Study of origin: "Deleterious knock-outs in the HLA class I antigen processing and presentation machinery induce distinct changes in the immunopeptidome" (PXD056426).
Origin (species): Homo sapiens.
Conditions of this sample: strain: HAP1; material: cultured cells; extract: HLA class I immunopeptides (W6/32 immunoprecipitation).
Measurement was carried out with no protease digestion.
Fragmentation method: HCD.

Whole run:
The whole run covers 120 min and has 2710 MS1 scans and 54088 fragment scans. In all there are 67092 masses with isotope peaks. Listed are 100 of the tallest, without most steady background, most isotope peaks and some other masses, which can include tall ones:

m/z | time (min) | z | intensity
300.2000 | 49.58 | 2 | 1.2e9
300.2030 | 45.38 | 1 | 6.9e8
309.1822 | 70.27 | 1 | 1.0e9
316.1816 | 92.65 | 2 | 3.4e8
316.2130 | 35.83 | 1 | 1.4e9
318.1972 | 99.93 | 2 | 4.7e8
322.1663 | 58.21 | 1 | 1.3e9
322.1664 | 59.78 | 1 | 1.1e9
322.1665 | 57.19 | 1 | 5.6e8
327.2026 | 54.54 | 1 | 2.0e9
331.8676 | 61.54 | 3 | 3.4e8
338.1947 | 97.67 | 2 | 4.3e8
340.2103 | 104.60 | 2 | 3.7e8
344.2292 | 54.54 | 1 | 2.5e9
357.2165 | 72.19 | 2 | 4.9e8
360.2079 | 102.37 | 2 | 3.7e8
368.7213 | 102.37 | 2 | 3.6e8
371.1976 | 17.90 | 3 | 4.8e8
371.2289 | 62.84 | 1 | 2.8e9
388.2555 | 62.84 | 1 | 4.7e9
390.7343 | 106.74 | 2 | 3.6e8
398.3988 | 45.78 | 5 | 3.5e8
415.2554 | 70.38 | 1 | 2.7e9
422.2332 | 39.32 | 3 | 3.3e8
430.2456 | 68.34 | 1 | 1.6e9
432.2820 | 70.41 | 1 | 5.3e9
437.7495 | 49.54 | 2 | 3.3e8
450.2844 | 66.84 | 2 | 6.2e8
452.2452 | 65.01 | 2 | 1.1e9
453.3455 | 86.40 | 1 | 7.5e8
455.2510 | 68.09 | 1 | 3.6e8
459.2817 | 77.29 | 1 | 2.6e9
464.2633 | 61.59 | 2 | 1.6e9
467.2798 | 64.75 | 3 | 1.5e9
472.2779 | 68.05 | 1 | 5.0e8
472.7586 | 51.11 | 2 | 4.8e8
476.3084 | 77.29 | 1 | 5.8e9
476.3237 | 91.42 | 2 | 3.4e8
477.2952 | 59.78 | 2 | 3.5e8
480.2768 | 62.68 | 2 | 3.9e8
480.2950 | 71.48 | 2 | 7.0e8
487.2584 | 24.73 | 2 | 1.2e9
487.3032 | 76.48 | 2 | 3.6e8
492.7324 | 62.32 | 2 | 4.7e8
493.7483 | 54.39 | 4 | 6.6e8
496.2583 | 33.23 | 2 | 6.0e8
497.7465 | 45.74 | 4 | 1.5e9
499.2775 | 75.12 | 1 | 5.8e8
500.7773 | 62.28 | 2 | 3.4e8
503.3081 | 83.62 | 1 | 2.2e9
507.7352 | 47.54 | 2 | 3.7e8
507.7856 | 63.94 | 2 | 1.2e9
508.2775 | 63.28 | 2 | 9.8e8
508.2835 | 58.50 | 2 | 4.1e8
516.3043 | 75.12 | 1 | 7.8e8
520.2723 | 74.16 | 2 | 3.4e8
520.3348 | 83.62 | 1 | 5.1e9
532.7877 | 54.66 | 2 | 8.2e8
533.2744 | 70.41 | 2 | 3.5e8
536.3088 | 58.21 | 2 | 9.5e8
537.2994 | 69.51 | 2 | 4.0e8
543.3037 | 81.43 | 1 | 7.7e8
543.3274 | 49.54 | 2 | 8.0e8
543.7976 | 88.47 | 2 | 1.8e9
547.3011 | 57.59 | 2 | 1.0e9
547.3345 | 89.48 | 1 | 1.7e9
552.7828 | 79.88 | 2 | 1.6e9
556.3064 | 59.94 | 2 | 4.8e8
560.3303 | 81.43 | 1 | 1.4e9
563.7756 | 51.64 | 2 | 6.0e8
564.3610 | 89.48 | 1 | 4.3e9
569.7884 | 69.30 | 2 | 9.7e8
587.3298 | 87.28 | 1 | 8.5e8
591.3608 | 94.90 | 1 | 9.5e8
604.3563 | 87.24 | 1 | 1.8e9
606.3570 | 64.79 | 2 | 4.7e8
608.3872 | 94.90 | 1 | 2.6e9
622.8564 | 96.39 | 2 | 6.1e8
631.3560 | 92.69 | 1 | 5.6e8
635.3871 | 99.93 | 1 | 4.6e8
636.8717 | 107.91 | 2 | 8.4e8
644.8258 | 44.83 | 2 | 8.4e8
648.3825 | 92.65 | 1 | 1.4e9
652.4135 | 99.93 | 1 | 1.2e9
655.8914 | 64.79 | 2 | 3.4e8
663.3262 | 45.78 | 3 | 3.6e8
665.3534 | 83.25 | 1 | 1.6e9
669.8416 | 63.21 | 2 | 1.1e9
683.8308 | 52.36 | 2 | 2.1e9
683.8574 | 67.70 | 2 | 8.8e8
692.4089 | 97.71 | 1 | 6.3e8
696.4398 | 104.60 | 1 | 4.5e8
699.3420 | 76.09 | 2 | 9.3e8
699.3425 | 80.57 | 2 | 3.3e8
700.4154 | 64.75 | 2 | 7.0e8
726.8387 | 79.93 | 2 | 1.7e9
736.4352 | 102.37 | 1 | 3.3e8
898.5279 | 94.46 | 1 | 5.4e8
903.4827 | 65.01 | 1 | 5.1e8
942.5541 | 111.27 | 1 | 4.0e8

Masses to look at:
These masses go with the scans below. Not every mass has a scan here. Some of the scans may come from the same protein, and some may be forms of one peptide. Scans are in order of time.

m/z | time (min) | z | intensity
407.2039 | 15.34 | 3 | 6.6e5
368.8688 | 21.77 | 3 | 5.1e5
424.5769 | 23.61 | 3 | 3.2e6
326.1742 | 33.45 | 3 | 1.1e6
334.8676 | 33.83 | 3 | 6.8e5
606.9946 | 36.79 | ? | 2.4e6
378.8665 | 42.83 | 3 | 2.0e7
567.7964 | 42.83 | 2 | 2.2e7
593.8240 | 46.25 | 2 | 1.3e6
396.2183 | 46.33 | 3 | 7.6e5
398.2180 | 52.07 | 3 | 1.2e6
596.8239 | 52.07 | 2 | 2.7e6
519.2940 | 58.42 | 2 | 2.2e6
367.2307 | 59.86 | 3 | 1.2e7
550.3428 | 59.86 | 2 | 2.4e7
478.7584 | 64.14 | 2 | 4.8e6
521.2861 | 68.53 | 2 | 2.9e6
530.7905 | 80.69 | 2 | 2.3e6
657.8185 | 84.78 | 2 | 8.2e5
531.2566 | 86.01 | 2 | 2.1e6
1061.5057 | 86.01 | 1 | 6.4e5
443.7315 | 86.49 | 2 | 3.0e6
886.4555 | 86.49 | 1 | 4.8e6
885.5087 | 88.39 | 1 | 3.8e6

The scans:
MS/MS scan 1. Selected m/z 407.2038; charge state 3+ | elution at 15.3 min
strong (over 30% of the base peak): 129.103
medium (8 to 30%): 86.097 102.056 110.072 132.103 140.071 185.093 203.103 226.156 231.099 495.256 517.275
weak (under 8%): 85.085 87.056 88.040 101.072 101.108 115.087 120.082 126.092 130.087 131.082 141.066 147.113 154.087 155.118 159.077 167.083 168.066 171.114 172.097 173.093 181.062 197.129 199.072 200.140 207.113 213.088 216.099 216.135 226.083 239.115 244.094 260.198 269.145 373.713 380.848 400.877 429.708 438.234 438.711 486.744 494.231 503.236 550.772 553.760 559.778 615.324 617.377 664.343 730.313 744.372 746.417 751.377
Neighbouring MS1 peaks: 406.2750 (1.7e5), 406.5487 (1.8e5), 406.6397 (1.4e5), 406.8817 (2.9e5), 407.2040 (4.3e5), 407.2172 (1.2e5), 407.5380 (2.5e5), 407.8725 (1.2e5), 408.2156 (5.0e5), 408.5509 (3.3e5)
Plausible peptides:
1) TENEERNSKL, probability 99%
Annotated peaks: 86.097 -> imm L/I | 87.056 -> imm N | 101.108 -> imm K | 102.056 -> imm E | 132.103 -> y1 | 203.103 -> a2 | 213.088 -> b2-H2O | 231.099 -> b2 | 260.198 -> y2 | 373.713 -> y6++ | 438.234 -> y7++ | 486.744 -> y8-NH3++ | 495.256 -> y8++ | 550.772 -> y9-H2O++ | 559.778 -> y9++ | 617.377 -> y5 | 746.417 -> y6

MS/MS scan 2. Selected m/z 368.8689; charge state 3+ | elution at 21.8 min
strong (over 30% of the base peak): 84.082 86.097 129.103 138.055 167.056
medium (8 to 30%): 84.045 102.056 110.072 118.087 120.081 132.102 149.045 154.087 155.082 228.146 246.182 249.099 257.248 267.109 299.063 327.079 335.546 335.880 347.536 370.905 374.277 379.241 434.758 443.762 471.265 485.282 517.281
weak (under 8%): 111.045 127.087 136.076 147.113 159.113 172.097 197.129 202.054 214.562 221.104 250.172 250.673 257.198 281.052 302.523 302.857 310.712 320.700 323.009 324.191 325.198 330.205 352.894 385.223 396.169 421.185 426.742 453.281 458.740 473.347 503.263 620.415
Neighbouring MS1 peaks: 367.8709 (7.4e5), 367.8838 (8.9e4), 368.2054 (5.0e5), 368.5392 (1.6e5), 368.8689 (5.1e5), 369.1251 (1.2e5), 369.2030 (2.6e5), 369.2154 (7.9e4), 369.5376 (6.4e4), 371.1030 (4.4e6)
Plausible peptides:
1) AM(+15.99)EHFVKKV, probability 99%
Annotated peaks: 84.045 -> imm E-H2O | 84.082 -> imm K-NH3 | 102.056 -> imm E | 110.072 -> imm H | 118.087 -> y1 | 120.081 -> imm F | 155.082 -> b2-CH4SO | 246.182 -> y2 | 310.712 -> y5++ | 347.536 -> p-CH4SO+++ | 374.277 -> y3 | 379.241 -> y6++ | 421.185 -> b4-CH4SO | 434.758 -> y7-H2O++ | 443.762 -> y7++ | 473.347 -> y4 | 485.282 -> y8-CH4SO++ | 517.281 -> y8++ | 620.415 -> y5

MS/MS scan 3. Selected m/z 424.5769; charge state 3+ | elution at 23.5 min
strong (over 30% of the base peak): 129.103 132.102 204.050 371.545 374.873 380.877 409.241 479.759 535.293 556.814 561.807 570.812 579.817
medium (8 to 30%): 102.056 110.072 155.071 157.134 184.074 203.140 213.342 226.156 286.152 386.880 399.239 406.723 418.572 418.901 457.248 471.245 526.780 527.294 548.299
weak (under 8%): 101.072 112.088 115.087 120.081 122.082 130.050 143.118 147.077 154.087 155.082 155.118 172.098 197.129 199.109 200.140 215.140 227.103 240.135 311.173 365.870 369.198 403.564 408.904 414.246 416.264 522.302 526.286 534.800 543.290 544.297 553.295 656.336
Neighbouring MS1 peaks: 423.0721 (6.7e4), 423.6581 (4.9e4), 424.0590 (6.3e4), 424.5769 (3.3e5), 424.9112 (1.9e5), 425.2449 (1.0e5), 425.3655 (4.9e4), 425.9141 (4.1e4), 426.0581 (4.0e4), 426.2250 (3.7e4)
Plausible peptides:
1) RELQEREKAL, probability 99%
Annotated peaks: 101.072 -> imm Q | 102.056 -> imm E | 112.088 -> imm R-NH3 | 132.102 -> y1 | 203.140 -> y2 | 286.152 -> b2 | 399.239 -> b3 | 406.723 -> b6++ | 414.246 -> int(REK) | 418.572 -> p-H2O+++ | 418.901 -> p-NH3+++ | 471.245 -> b7++ | 526.286 -> b8-H2O++ | 526.780 -> b8-NH3++ | 527.294 -> b4 | 535.293 -> b8++ | 543.290 -> int(EREK) | 561.807 -> b9-H2O++ | 570.812 -> b9++ | 656.336 -> b5

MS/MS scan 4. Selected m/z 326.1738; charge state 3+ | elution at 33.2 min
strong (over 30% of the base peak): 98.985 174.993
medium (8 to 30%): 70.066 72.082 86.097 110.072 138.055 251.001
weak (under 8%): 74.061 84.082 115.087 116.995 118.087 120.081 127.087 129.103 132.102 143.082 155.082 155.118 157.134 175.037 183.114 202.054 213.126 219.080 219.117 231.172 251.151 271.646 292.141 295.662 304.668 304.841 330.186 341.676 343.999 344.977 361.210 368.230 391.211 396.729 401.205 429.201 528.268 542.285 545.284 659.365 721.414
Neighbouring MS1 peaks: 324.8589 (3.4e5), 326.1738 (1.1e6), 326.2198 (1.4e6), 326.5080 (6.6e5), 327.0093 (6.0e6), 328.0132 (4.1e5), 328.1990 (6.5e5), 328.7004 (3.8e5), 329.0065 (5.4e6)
Plausible peptides:
1) AM(+15.99)VPGHHIV, probability 99%
Annotated peaks: 70.066 -> imm P | 72.082 -> imm V | 86.097 -> imm L/I | 110.072 -> imm H | 118.087 -> y1 | 155.082 -> b2-CH4SO | 219.080 -> b2 | 231.172 -> y2 | 292.141 -> int(PGH) | 304.841 -> p-CH4SO+++ | 330.186 -> y6++ | 368.230 -> y3 | 391.211 -> int(VPGH) | 429.201 -> int(PGHH) | 542.285 -> int(PGHHI) | 545.284 -> b6-CH4SO | 659.365 -> y6

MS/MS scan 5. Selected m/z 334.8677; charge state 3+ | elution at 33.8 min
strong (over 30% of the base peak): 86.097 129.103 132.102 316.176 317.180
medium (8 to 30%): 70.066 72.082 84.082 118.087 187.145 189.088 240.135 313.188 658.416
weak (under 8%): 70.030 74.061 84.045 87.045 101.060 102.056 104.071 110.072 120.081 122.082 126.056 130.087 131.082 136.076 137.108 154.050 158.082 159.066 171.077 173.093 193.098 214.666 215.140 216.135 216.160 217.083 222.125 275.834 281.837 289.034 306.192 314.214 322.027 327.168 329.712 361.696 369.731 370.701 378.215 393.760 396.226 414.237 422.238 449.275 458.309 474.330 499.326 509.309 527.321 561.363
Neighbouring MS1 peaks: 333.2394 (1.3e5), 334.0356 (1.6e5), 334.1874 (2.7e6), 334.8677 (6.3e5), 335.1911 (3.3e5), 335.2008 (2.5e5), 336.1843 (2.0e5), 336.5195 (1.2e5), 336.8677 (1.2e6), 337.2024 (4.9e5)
Plausible peptides:
1) SEKPSKTLL, probability 99%
Annotated peaks: 70.066 -> imm P | 74.061 -> imm T | 84.045 -> imm E-H2O | 84.082 -> imm K-NH3 | 86.097 -> imm L/I | 102.056 -> imm E | 132.102 -> y1 | 173.093 -> b3++ | 187.145 -> int(TL-CO) | 189.088 -> a2 | 215.140 -> int(TL) | 216.135 -> int(SK) | 217.083 -> b2 | 313.188 -> int(KPS) | 317.180 -> a3 | 327.168 -> b3-H2O | 329.712 -> y6++ | 370.701 -> b7-H2O++ | 393.760 -> y7++ | 414.237 -> int(PSKT) | 449.275 -> y8-H2O++ | 474.330 -> y4 | 527.321 -> int(PSKTL) | 561.363 -> y5 | 658.416 -> y6

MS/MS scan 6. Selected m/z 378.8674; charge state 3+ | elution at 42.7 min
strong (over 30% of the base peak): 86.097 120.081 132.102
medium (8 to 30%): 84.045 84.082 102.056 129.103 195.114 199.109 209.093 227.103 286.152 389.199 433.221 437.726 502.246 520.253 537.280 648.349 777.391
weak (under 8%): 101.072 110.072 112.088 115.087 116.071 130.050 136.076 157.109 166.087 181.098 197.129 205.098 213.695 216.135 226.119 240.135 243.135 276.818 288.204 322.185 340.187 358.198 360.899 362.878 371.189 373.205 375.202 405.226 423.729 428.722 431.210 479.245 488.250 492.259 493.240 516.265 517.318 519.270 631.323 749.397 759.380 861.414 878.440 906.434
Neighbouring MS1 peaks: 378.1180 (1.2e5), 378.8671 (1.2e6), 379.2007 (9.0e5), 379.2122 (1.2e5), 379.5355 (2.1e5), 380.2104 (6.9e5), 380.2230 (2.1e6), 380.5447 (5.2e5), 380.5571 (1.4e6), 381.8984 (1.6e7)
Plausible peptides:
1) REFSKEPEL, probability 99%
Annotated peaks: 84.045 -> imm E-H2O | 84.082 -> imm K-NH3 | 86.097 -> imm L/I | 102.056 -> imm E | 112.088 -> imm R-NH3 | 120.081 -> imm F | 132.102 -> y1 | 199.109 -> int(EP-CO) | 209.093 -> int(EP-H2O) | 216.135 -> int(SK) | 227.103 -> int(EP) | 243.135 -> y2-H2O | 286.152 -> b2 | 340.187 -> y3-H2O | 358.198 -> y3 | 389.199 -> b6++ | 405.226 -> a3 | 428.722 -> b7-H2O++ | 433.221 -> b3 | 437.726 -> b7++ | 492.259 -> a4 | 493.240 -> b8-H2O++ | 502.246 -> b8++ | 520.253 -> b4 | 631.323 -> b5-NH3 | 648.349 -> b5 | 749.397 -> a6 | 759.380 -> b6-H2O | 777.391 -> b6

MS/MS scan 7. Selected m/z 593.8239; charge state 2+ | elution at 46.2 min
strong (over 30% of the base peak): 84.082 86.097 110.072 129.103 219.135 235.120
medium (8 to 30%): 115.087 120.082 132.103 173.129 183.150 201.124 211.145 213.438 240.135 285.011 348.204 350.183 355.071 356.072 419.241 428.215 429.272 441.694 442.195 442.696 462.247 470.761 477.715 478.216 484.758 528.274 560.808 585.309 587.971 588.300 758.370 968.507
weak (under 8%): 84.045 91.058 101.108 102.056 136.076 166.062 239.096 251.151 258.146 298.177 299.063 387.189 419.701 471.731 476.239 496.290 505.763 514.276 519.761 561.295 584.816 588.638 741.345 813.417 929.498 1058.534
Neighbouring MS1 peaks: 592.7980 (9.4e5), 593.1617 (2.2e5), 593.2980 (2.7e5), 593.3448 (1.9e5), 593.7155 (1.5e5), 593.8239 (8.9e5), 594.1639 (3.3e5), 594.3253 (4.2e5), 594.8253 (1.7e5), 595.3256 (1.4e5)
Plausible peptides:
1) KEEKNEPLSL, probability 99%
Annotated peaks: 84.045 -> imm E-H2O | 84.082 -> imm K-NH3 | 86.097 -> imm L/I | 101.108 -> a1 | 102.056 -> imm E | 132.103 -> y1 | 201.124 -> y2-H2O | 219.135 -> y2 | 240.135 -> b2-H2O | 258.146 -> b2 | 298.177 -> int(PLS) | 387.189 -> b3 | 419.701 -> b7-NH3++ | 428.215 -> b7++ | 429.272 -> y4 | 476.239 -> b8-NH3++ | 484.758 -> b8++ | 519.761 -> b9-NH3++ | 528.274 -> b9++ | 584.816 -> p-H2O++ | 585.309 -> p-NH3++ | 741.345 -> b6-NH3 | 758.370 -> b6 | 929.498 -> y8 | 968.507 -> b8 | 1058.534 -> y9

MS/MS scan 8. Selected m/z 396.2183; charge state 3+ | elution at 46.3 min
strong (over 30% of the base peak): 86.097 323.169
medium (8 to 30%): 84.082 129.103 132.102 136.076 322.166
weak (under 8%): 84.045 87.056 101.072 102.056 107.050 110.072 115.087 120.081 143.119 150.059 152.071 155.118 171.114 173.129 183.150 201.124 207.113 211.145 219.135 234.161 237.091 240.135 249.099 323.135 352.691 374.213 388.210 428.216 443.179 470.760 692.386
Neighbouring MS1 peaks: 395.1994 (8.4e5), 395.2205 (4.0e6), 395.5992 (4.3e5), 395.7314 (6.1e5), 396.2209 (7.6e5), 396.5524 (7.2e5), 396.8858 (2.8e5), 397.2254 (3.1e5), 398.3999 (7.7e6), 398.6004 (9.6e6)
Same neutral mass as scan 7, at another charge and at about the same time. The peaks in common include scan 7's b7++, y1 and y2.
Plausible peptides:
1) KEEKNEPLSL, probability 90%
Annotated peaks: 84.045 -> imm E-H2O | 84.082 -> imm K-NH3 | 86.097 -> imm L/I | 87.056 -> imm N | 102.056 -> imm E | 132.102 -> y1 | 201.124 -> y2-H2O | 219.135 -> y2 | 240.135 -> b2-H2O | 428.216 -> b7++

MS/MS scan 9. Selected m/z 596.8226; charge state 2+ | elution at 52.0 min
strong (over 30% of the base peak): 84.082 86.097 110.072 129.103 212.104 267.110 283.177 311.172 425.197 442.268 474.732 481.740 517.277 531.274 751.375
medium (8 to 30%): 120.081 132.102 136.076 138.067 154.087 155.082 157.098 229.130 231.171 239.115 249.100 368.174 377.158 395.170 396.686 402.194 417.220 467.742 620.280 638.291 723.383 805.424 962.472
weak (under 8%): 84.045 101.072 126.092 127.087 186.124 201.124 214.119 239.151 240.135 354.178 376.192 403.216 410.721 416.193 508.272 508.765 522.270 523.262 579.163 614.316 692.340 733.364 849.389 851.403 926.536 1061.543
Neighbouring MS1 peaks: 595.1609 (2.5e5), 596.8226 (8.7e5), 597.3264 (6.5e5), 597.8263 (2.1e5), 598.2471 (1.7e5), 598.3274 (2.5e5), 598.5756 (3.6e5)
Plausible peptides:
1) HEQKDIPGGVL, probability 99%
Annotated peaks: 84.045 -> imm E-H2O | 84.082 -> imm K-NH3 | 86.097 -> imm L/I | 101.072 -> imm Q | 110.072 -> imm H | 127.087 -> int(PG-CO) | 129.103 -> int(GV-CO) | 132.102 -> y1 | 155.082 -> int(PG) | 157.098 -> int(GV) | 212.104 -> int(PGG) | 214.119 -> int(GGV) | 231.171 -> y2 | 239.115 -> a2 | 249.100 -> b2-H2O | 267.110 -> b2 | 311.172 -> int(PGGV) | 376.192 -> b6++ | 377.158 -> b3-H2O | 395.170 -> b3 | 442.268 -> y5 | 481.740 -> b9++ | 522.270 -> b10-H2O++ | 523.262 -> b4 | 531.274 -> b10++ | 620.280 -> b5-H2O | 638.291 -> b5 | 723.383 -> a6 | 733.364 -> b6-H2O | 751.375 -> b6 | 926.536 -> y9 | 962.472 -> b9 | 1061.543 -> b10

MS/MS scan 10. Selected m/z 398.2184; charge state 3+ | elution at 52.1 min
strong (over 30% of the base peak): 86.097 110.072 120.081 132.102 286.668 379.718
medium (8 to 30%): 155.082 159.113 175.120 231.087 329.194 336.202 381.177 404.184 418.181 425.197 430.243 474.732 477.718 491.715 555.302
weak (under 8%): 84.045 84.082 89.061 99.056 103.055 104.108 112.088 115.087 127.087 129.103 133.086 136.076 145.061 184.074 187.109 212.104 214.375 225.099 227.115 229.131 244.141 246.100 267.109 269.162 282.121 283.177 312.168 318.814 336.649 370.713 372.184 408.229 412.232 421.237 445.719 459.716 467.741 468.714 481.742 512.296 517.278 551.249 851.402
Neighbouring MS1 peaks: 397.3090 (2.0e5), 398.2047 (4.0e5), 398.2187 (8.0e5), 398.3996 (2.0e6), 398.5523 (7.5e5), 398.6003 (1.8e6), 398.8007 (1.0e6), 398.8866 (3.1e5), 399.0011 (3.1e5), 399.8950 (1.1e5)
Same neutral mass as scan 9, in a different charge state and at about the same time. Recurring here: that scan's b2, b9++ and y1.
Plausible peptides:
1) HEQKDIPGGVL, probability 70%
Annotated peaks: 84.045 -> imm E-H2O | 84.082 -> imm K-NH3 | 86.097 -> imm L/I | 110.072 -> imm H | 132.102 -> y1 | 267.109 -> b2 | 481.742 -> b9++

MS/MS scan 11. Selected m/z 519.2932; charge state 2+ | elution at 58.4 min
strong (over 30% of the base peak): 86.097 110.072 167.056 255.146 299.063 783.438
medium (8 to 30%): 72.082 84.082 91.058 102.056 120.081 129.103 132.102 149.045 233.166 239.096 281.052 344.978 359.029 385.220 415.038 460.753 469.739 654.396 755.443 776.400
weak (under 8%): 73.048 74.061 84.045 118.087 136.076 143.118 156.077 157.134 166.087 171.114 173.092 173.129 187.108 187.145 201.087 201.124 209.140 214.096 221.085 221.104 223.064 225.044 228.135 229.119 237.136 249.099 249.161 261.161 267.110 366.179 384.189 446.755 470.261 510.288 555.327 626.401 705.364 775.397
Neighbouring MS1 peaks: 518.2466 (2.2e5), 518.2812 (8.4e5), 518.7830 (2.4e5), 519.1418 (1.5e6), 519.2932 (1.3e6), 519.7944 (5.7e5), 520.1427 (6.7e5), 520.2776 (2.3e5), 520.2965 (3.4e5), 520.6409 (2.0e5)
Plausible peptides:
1) RLDIGVEHV, probability 99%
Annotated peaks: 72.082 -> imm V | 84.045 -> imm E-H2O | 86.097 -> imm L/I | 102.056 -> imm E | 110.072 -> imm H | 118.087 -> y1 | 237.136 -> y2-H2O | 255.146 -> y2 | 366.179 -> y3-H2O | 384.189 -> y3 | 385.220 -> b3 | 460.753 -> b8++ | 510.288 -> p-H2O++ | 555.327 -> b5 | 626.401 -> a6 | 654.396 -> b6 | 755.443 -> a7 | 783.438 -> b7

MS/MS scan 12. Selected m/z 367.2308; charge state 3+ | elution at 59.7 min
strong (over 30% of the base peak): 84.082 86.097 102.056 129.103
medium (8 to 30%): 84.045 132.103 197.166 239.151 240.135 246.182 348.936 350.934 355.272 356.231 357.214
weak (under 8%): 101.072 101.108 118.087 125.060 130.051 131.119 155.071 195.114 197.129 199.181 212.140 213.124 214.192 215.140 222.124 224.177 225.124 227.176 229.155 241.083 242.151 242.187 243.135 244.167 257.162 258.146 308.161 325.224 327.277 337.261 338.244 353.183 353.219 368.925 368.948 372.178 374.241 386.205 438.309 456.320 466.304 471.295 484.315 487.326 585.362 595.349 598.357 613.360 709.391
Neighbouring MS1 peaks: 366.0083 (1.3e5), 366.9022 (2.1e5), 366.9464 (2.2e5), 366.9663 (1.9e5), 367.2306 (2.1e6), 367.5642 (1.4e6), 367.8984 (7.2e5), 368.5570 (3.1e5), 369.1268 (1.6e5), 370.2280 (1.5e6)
Plausible peptides:
1) KILEELQKV, probability 99%
Annotated peaks: 84.045 -> imm E-H2O | 84.082 -> imm K-NH3 | 86.097 -> imm L/I | 101.072 -> imm Q | 101.108 -> a1 | 102.056 -> imm E | 118.087 -> y1 | 214.192 -> a2 | 224.177 -> b2-H2O | 229.155 -> y2-NH3 | 242.187 -> b2 | 244.167 -> y4++ | 246.182 -> y2 | 327.277 -> a3 | 337.261 -> b3-H2O | 338.244 -> b3-NH3 | 355.272 -> b3 | 356.231 -> y3-H2O | 357.214 -> y3-NH3 | 372.178 -> int(LEE) | 374.241 -> y3 | 456.320 -> a4 | 466.304 -> b4-H2O | 484.315 -> b4 | 487.326 -> y4 | 585.362 -> a5 | 595.349 -> b5-H2O | 598.357 -> y5-H2O | 613.360 -> b5

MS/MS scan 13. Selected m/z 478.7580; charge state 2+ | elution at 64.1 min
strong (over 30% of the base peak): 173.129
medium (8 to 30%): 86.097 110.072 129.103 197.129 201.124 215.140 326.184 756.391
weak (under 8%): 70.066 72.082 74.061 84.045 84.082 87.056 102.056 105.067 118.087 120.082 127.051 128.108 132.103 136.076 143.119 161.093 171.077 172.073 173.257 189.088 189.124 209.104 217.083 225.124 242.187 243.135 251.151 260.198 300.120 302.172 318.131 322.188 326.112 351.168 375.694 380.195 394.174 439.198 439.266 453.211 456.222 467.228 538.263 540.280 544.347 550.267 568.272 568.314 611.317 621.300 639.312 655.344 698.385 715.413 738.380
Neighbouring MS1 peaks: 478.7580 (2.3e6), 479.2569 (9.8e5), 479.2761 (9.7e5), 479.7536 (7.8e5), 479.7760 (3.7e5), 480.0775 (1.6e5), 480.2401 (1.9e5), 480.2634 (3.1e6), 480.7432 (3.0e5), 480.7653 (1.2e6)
Plausible peptides:
1) SITSELHAV, probability 80%
2) LSTSELGHL, probability 20%
Different peptides fit this precursor.
Annotated peaks, taking the likeliest candidate: 72.082 -> imm V | 74.061 -> imm T | 84.045 -> imm E-H2O | 86.097 -> imm L/I | 102.056 -> imm E | 110.072 -> imm H | 118.087 -> y1 | 161.093 -> int(TS-CO) | 171.077 -> int(TS-H2O) | 173.129 -> a2 | 189.088 -> int(TS) | 189.124 -> y2 | 197.129 -> int(IT-H2O) | 201.124 -> b2 | 209.104 -> int(HA) | 215.140 -> int(IT) | 217.083 -> int(SE) | 225.124 -> int(EL-H2O) | 243.135 -> int(EL) | 251.151 -> int(LH) | 300.120 -> int(TSE-H2O) | 302.172 -> b3 | 318.131 -> int(TSE) | 322.188 -> int(LHA) | 326.184 -> y3 | 375.694 -> b7-H2O++ | 380.195 -> int(ELH) | 439.266 -> y4 | 467.228 -> int(SELH) | 568.314 -> y5 | 655.344 -> y6 | 738.380 -> y7-H2O | 756.391 -> y7

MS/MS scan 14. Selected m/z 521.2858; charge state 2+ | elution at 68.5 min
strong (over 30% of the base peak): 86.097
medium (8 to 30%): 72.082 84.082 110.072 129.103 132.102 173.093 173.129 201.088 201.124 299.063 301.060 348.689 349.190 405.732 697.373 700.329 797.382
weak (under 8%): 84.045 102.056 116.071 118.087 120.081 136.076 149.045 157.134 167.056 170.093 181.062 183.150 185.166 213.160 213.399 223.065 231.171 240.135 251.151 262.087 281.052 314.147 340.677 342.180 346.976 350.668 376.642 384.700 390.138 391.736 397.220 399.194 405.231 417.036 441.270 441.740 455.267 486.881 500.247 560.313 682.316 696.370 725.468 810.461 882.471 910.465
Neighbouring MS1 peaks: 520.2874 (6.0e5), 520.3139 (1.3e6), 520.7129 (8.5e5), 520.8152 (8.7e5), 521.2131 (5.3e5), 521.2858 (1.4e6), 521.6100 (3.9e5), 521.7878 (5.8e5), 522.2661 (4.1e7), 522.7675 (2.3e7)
Plausible peptides:
1) AELRDDPII, probability 90%
Annotated peaks: 84.045 -> imm E-H2O | 86.097 -> imm L/I | 102.056 -> imm E | 132.102 -> y1 | 173.093 -> a2 | 201.088 -> b2 | 350.668 -> b6++ | 399.194 -> b7++ | 500.247 -> int(LRDD) | 682.316 -> b6-H2O | 700.329 -> b6 | 797.382 -> b7 | 882.471 -> a8 | 910.465 -> b8

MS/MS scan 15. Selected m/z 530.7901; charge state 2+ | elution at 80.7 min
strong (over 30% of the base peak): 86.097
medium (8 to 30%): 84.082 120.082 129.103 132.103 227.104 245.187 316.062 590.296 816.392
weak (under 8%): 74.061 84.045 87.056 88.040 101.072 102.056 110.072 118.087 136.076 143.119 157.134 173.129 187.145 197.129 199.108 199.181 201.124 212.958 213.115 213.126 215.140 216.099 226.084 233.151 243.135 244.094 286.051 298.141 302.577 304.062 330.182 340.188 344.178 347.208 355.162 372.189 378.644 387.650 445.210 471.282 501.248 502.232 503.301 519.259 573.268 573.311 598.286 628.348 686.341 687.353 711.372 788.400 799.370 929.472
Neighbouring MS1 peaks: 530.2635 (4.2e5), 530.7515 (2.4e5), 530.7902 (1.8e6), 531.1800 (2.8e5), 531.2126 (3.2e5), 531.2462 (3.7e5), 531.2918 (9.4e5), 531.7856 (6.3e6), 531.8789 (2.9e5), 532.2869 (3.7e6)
Plausible peptides:
1) NEKFAPELL, probability 99%
Annotated peaks: 84.045 -> imm E-H2O | 84.082 -> imm K-NH3 | 86.097 -> imm L/I | 87.056 -> a1 | 102.056 -> imm E | 120.082 -> imm F | 132.103 -> y1 | 199.108 -> int(PE-CO) | 215.140 -> int(EL-CO) | 216.099 -> a2 | 226.084 -> b2-H2O | 227.104 -> int(PE) | 243.135 -> int(EL) | 244.094 -> b2 | 245.187 -> y2 | 298.141 -> int(APE) | 340.188 -> int(PEL) | 344.178 -> b6++ | 347.208 -> int(KFA) | 355.162 -> b3-NH3 | 372.189 -> b3 | 445.210 -> int(FAPE) | 471.282 -> y4 | 501.248 -> b4-H2O | 502.232 -> b4-NH3 | 519.259 -> b4 | 573.268 -> b5-NH3 | 590.296 -> b5 | 687.353 -> b6 | 788.400 -> a7 | 799.370 -> b7-NH3 | 816.392 -> b7 | 929.472 -> b8

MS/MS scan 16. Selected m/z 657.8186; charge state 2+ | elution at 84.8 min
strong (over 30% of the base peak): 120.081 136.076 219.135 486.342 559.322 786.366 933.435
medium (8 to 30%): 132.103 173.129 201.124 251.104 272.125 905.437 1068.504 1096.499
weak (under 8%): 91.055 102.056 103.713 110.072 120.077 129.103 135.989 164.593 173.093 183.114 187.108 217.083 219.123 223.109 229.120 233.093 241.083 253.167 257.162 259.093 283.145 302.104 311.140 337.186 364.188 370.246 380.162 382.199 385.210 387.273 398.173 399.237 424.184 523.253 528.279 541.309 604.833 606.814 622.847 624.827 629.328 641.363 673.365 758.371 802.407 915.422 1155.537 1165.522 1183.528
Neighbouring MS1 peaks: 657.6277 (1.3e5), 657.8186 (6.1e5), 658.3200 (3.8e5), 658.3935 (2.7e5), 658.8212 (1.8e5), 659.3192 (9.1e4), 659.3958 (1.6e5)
Plausible peptides:
1) RELEEEFYSL, probability 99%
Annotated peaks: 102.056 -> imm E | 120.081 -> imm F | 132.103 -> y1 | 136.076 -> imm Y | 201.124 -> y2-H2O | 219.135 -> y2 | 223.109 -> int(YS-CO) | 233.093 -> int(YS-H2O) | 241.083 -> int(EE-H2O) | 251.104 -> int(YS) | 259.093 -> int(EE) | 283.145 -> int(FY-CO) | 311.140 -> int(FY) | 364.188 -> y3-H2O | 380.162 -> int(FYS-H2O) | 382.199 -> y3 | 398.173 -> int(FYS) | 399.237 -> b3 | 528.279 -> b4 | 758.371 -> a6 | 786.366 -> b6 | 905.437 -> a7 | 915.422 -> b7-H2O | 933.435 -> b7 | 1068.504 -> a8 | 1096.499 -> b8 | 1155.537 -> a9 | 1165.522 -> b9-H2O | 1183.528 -> b9

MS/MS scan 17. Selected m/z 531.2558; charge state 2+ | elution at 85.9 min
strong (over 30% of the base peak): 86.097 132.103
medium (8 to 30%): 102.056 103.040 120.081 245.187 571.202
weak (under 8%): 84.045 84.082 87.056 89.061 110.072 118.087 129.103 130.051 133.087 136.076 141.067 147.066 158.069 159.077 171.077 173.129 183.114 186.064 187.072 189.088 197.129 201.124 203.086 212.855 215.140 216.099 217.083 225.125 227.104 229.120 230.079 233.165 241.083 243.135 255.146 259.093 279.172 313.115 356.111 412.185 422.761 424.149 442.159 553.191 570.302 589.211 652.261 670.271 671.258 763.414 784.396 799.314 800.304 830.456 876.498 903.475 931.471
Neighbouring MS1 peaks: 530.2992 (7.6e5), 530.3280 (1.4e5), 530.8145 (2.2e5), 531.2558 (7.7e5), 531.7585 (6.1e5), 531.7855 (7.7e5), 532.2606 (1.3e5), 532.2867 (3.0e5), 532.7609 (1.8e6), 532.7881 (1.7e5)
Plausible peptides:
1) EEDNTVELL, probability 95%
Annotated peaks: 84.045 -> imm E-H2O | 86.097 -> imm L/I | 87.056 -> imm N | 102.056 -> a1 | 132.103 -> y1 | 173.129 -> int(TV-CO) | 183.114 -> int(TV-H2O) | 201.124 -> int(TV) | 215.140 -> int(EL-CO) | 216.099 -> int(NT) | 225.125 -> int(EL-H2O) | 229.120 -> int(VE) | 230.079 -> int(DN) | 241.083 -> b2-H2O | 243.135 -> int(EL) | 245.187 -> y2 | 259.093 -> b2 | 356.111 -> b3-H2O | 571.202 -> b5-H2O | 589.211 -> b5 | 670.271 -> b6-H2O | 671.258 -> b6-NH3 | 799.314 -> b7-H2O | 800.304 -> b7-NH3

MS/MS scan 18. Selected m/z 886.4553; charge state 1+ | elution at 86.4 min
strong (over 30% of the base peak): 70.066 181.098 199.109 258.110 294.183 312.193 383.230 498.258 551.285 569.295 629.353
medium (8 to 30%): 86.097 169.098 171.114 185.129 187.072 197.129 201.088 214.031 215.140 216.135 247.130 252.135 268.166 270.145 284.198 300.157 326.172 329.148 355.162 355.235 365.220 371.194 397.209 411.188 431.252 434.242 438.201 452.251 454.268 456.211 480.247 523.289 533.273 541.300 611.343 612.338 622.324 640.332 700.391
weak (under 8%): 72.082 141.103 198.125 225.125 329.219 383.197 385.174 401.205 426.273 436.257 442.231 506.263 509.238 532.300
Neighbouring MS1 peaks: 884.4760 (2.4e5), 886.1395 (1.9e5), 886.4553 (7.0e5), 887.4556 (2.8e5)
Plausible peptides:
1) GEAPTLADL, probability 99%
Annotated peaks: 70.066 -> imm P | 86.097 -> imm L/I | 187.072 -> b2 | 247.130 -> y2 | 252.135 -> int(APT-H2O) | 258.110 -> b3 | 270.145 -> int(APT) | 294.183 -> int(PTL-H2O) | 300.157 -> y3-H2O | 312.193 -> int(PTL) | 355.162 -> b4 | 383.230 -> int(APTL) | 401.205 -> int(TLAD) | 431.252 -> y4 | 438.201 -> b5-H2O | 456.211 -> b5 | 498.258 -> int(PTLAD) | 532.300 -> y5 | 541.300 -> a6 | 551.285 -> b6-H2O | 569.295 -> b6 | 611.343 -> y6-H2O | 612.338 -> a7 | 622.324 -> b7-H2O | 629.353 -> y6 | 640.332 -> b7 | 700.391 -> y7

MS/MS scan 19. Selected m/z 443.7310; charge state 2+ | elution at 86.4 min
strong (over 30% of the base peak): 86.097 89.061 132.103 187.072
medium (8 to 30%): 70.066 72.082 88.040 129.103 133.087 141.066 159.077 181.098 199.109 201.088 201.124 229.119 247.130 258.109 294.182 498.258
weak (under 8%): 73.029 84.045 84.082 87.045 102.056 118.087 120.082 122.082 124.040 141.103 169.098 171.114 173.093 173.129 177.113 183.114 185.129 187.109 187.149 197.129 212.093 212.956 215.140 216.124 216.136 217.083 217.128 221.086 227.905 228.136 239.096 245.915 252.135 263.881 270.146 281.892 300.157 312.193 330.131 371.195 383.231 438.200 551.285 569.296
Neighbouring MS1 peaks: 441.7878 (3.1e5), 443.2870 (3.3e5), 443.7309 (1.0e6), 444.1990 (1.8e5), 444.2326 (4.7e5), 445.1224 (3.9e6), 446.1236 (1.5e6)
The same neutral mass as scan 18, at another charge and at about the same time. Recurring here: scan 18's b2, b3, b6 and y2.
Plausible peptides:
1) GEAPTLADL, probability 90%
2) SVDPVAADL, probability 10%
Different peptides fit this precursor.
Annotated peaks, taking the likeliest candidate: 70.066 -> imm P | 84.045 -> imm E-H2O | 86.097 -> imm L/I | 88.040 -> imm D | 102.056 -> imm E | 132.103 -> y1 | 141.103 -> int(AP-CO) | 159.077 -> a2 | 169.098 -> int(AP) | 171.114 -> int(PT-CO) | 173.093 -> int(EA-CO) | 181.098 -> int(PT-H2O) | 185.129 -> int(LA) | 187.072 -> b2 | 197.129 -> int(TL-H2O) | 199.109 -> int(PT) | 201.088 -> int(EA) | 215.140 -> int(TL) | 229.119 -> y2-H2O | 247.130 -> y2 | 252.135 -> int(APT-H2O) | 258.109 -> b3 | 270.146 -> int(APT) | 294.182 -> int(PTL-H2O) | 300.157 -> y3-H2O | 312.193 -> int(PTL) | 383.231 -> int(APTL) | 438.200 -> b5-H2O | 498.258 -> int(PTLAD) | 551.285 -> b6-H2O | 569.296 -> b6

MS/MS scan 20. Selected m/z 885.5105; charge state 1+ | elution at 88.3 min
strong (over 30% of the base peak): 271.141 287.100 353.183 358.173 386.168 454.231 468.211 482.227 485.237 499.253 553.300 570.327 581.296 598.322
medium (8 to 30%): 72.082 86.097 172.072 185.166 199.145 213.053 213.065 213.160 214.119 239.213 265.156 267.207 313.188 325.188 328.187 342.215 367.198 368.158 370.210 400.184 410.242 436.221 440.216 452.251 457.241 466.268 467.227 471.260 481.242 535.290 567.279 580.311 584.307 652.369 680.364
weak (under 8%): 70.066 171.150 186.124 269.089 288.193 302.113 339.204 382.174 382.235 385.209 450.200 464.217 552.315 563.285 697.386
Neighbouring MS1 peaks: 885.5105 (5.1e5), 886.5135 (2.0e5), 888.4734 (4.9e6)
Plausible peptides:
1) VLDGNVVGI, probability 99%
Annotated peaks: 72.082 -> imm V | 86.097 -> imm L/I | 185.166 -> a2 | 213.160 -> b2 | 271.141 -> int(GNV) | 287.100 -> int(DGN) | 288.193 -> y3 | 313.188 -> int(NVV) | 328.187 -> b3 | 367.198 -> b4-H2O | 370.210 -> int(GNVV) | 385.209 -> b4 | 386.168 -> int(DGNV) | 400.184 -> int(LDGN) | 471.260 -> a5 | 481.242 -> b5-H2O | 482.227 -> b5-NH3 | 499.253 -> b5 | 570.327 -> a6 | 580.311 -> b6-H2O | 581.296 -> b6-NH3 | 598.322 -> b6 | 680.364 -> b7-NH3 | 697.386 -> b7

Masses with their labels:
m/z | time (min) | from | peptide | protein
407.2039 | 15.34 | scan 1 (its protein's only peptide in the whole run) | TENEERNSKL | MTNAP1 (rests on one peptide)
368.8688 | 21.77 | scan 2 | AM(+15.99)EHFVKKV | AKAP8L
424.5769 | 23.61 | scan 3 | RELQEREKAL | INCENP
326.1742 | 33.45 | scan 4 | AM(+15.99)VPGHHIV | NAA38
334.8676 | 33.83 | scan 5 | SEKPSKTLL | ZFR
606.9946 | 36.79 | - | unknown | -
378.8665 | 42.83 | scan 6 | REFSKEPEL | INCENP
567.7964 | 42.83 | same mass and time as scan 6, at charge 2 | REFSKEPEL | INCENP
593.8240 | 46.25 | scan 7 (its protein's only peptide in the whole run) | KEEKNEPLSL | GEMIN5 (rests on one peptide)
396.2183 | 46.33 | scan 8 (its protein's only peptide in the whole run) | KEEKNEPLSL | GEMIN5 (rests on one peptide)
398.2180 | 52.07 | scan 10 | HEQKDIPGGVL (uncertain) | CUL7, if the peptide is right
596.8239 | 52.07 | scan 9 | HEQKDIPGGVL | CUL7
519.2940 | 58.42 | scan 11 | RLDIGVEHV | ABTB1
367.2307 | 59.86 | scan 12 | KILEELQKV | ANKRD17
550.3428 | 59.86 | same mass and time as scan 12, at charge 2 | KILEELQKV | ANKRD17
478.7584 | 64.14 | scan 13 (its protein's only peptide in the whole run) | SITSELHAV (uncertain) | RECQL, if the peptide is right (rests on one peptide)
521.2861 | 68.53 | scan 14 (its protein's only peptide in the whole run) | AELRDDPII | PSMD11 (rests on one peptide)
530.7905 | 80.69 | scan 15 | NEKFAPELL | GINS4
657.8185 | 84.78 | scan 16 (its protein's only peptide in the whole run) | RELEEEFYSL | JADE3 (rests on one peptide)
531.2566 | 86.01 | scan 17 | EEDNTVELL | NAT8L
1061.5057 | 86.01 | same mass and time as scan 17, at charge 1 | EEDNTVELL | NAT8L
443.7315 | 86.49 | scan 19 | GEAPTLADL | VARS1
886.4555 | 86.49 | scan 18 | GEAPTLADL | VARS1
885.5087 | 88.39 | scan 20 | VLDGNVVGI | NAT8L

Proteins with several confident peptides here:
- Scans 3 and 6: 2 peptides of Inner centromere protein (INCENP, Q9NQS7). These scans cover residues 47-55 and 735-744 of its 918 residues.
- Scans 17 and 20: 2 peptides of N-acetylaspartate synthetase (NAT8L, Q8N9F0). These scans cover residues 188-196 and 203-211 of its 302 residues.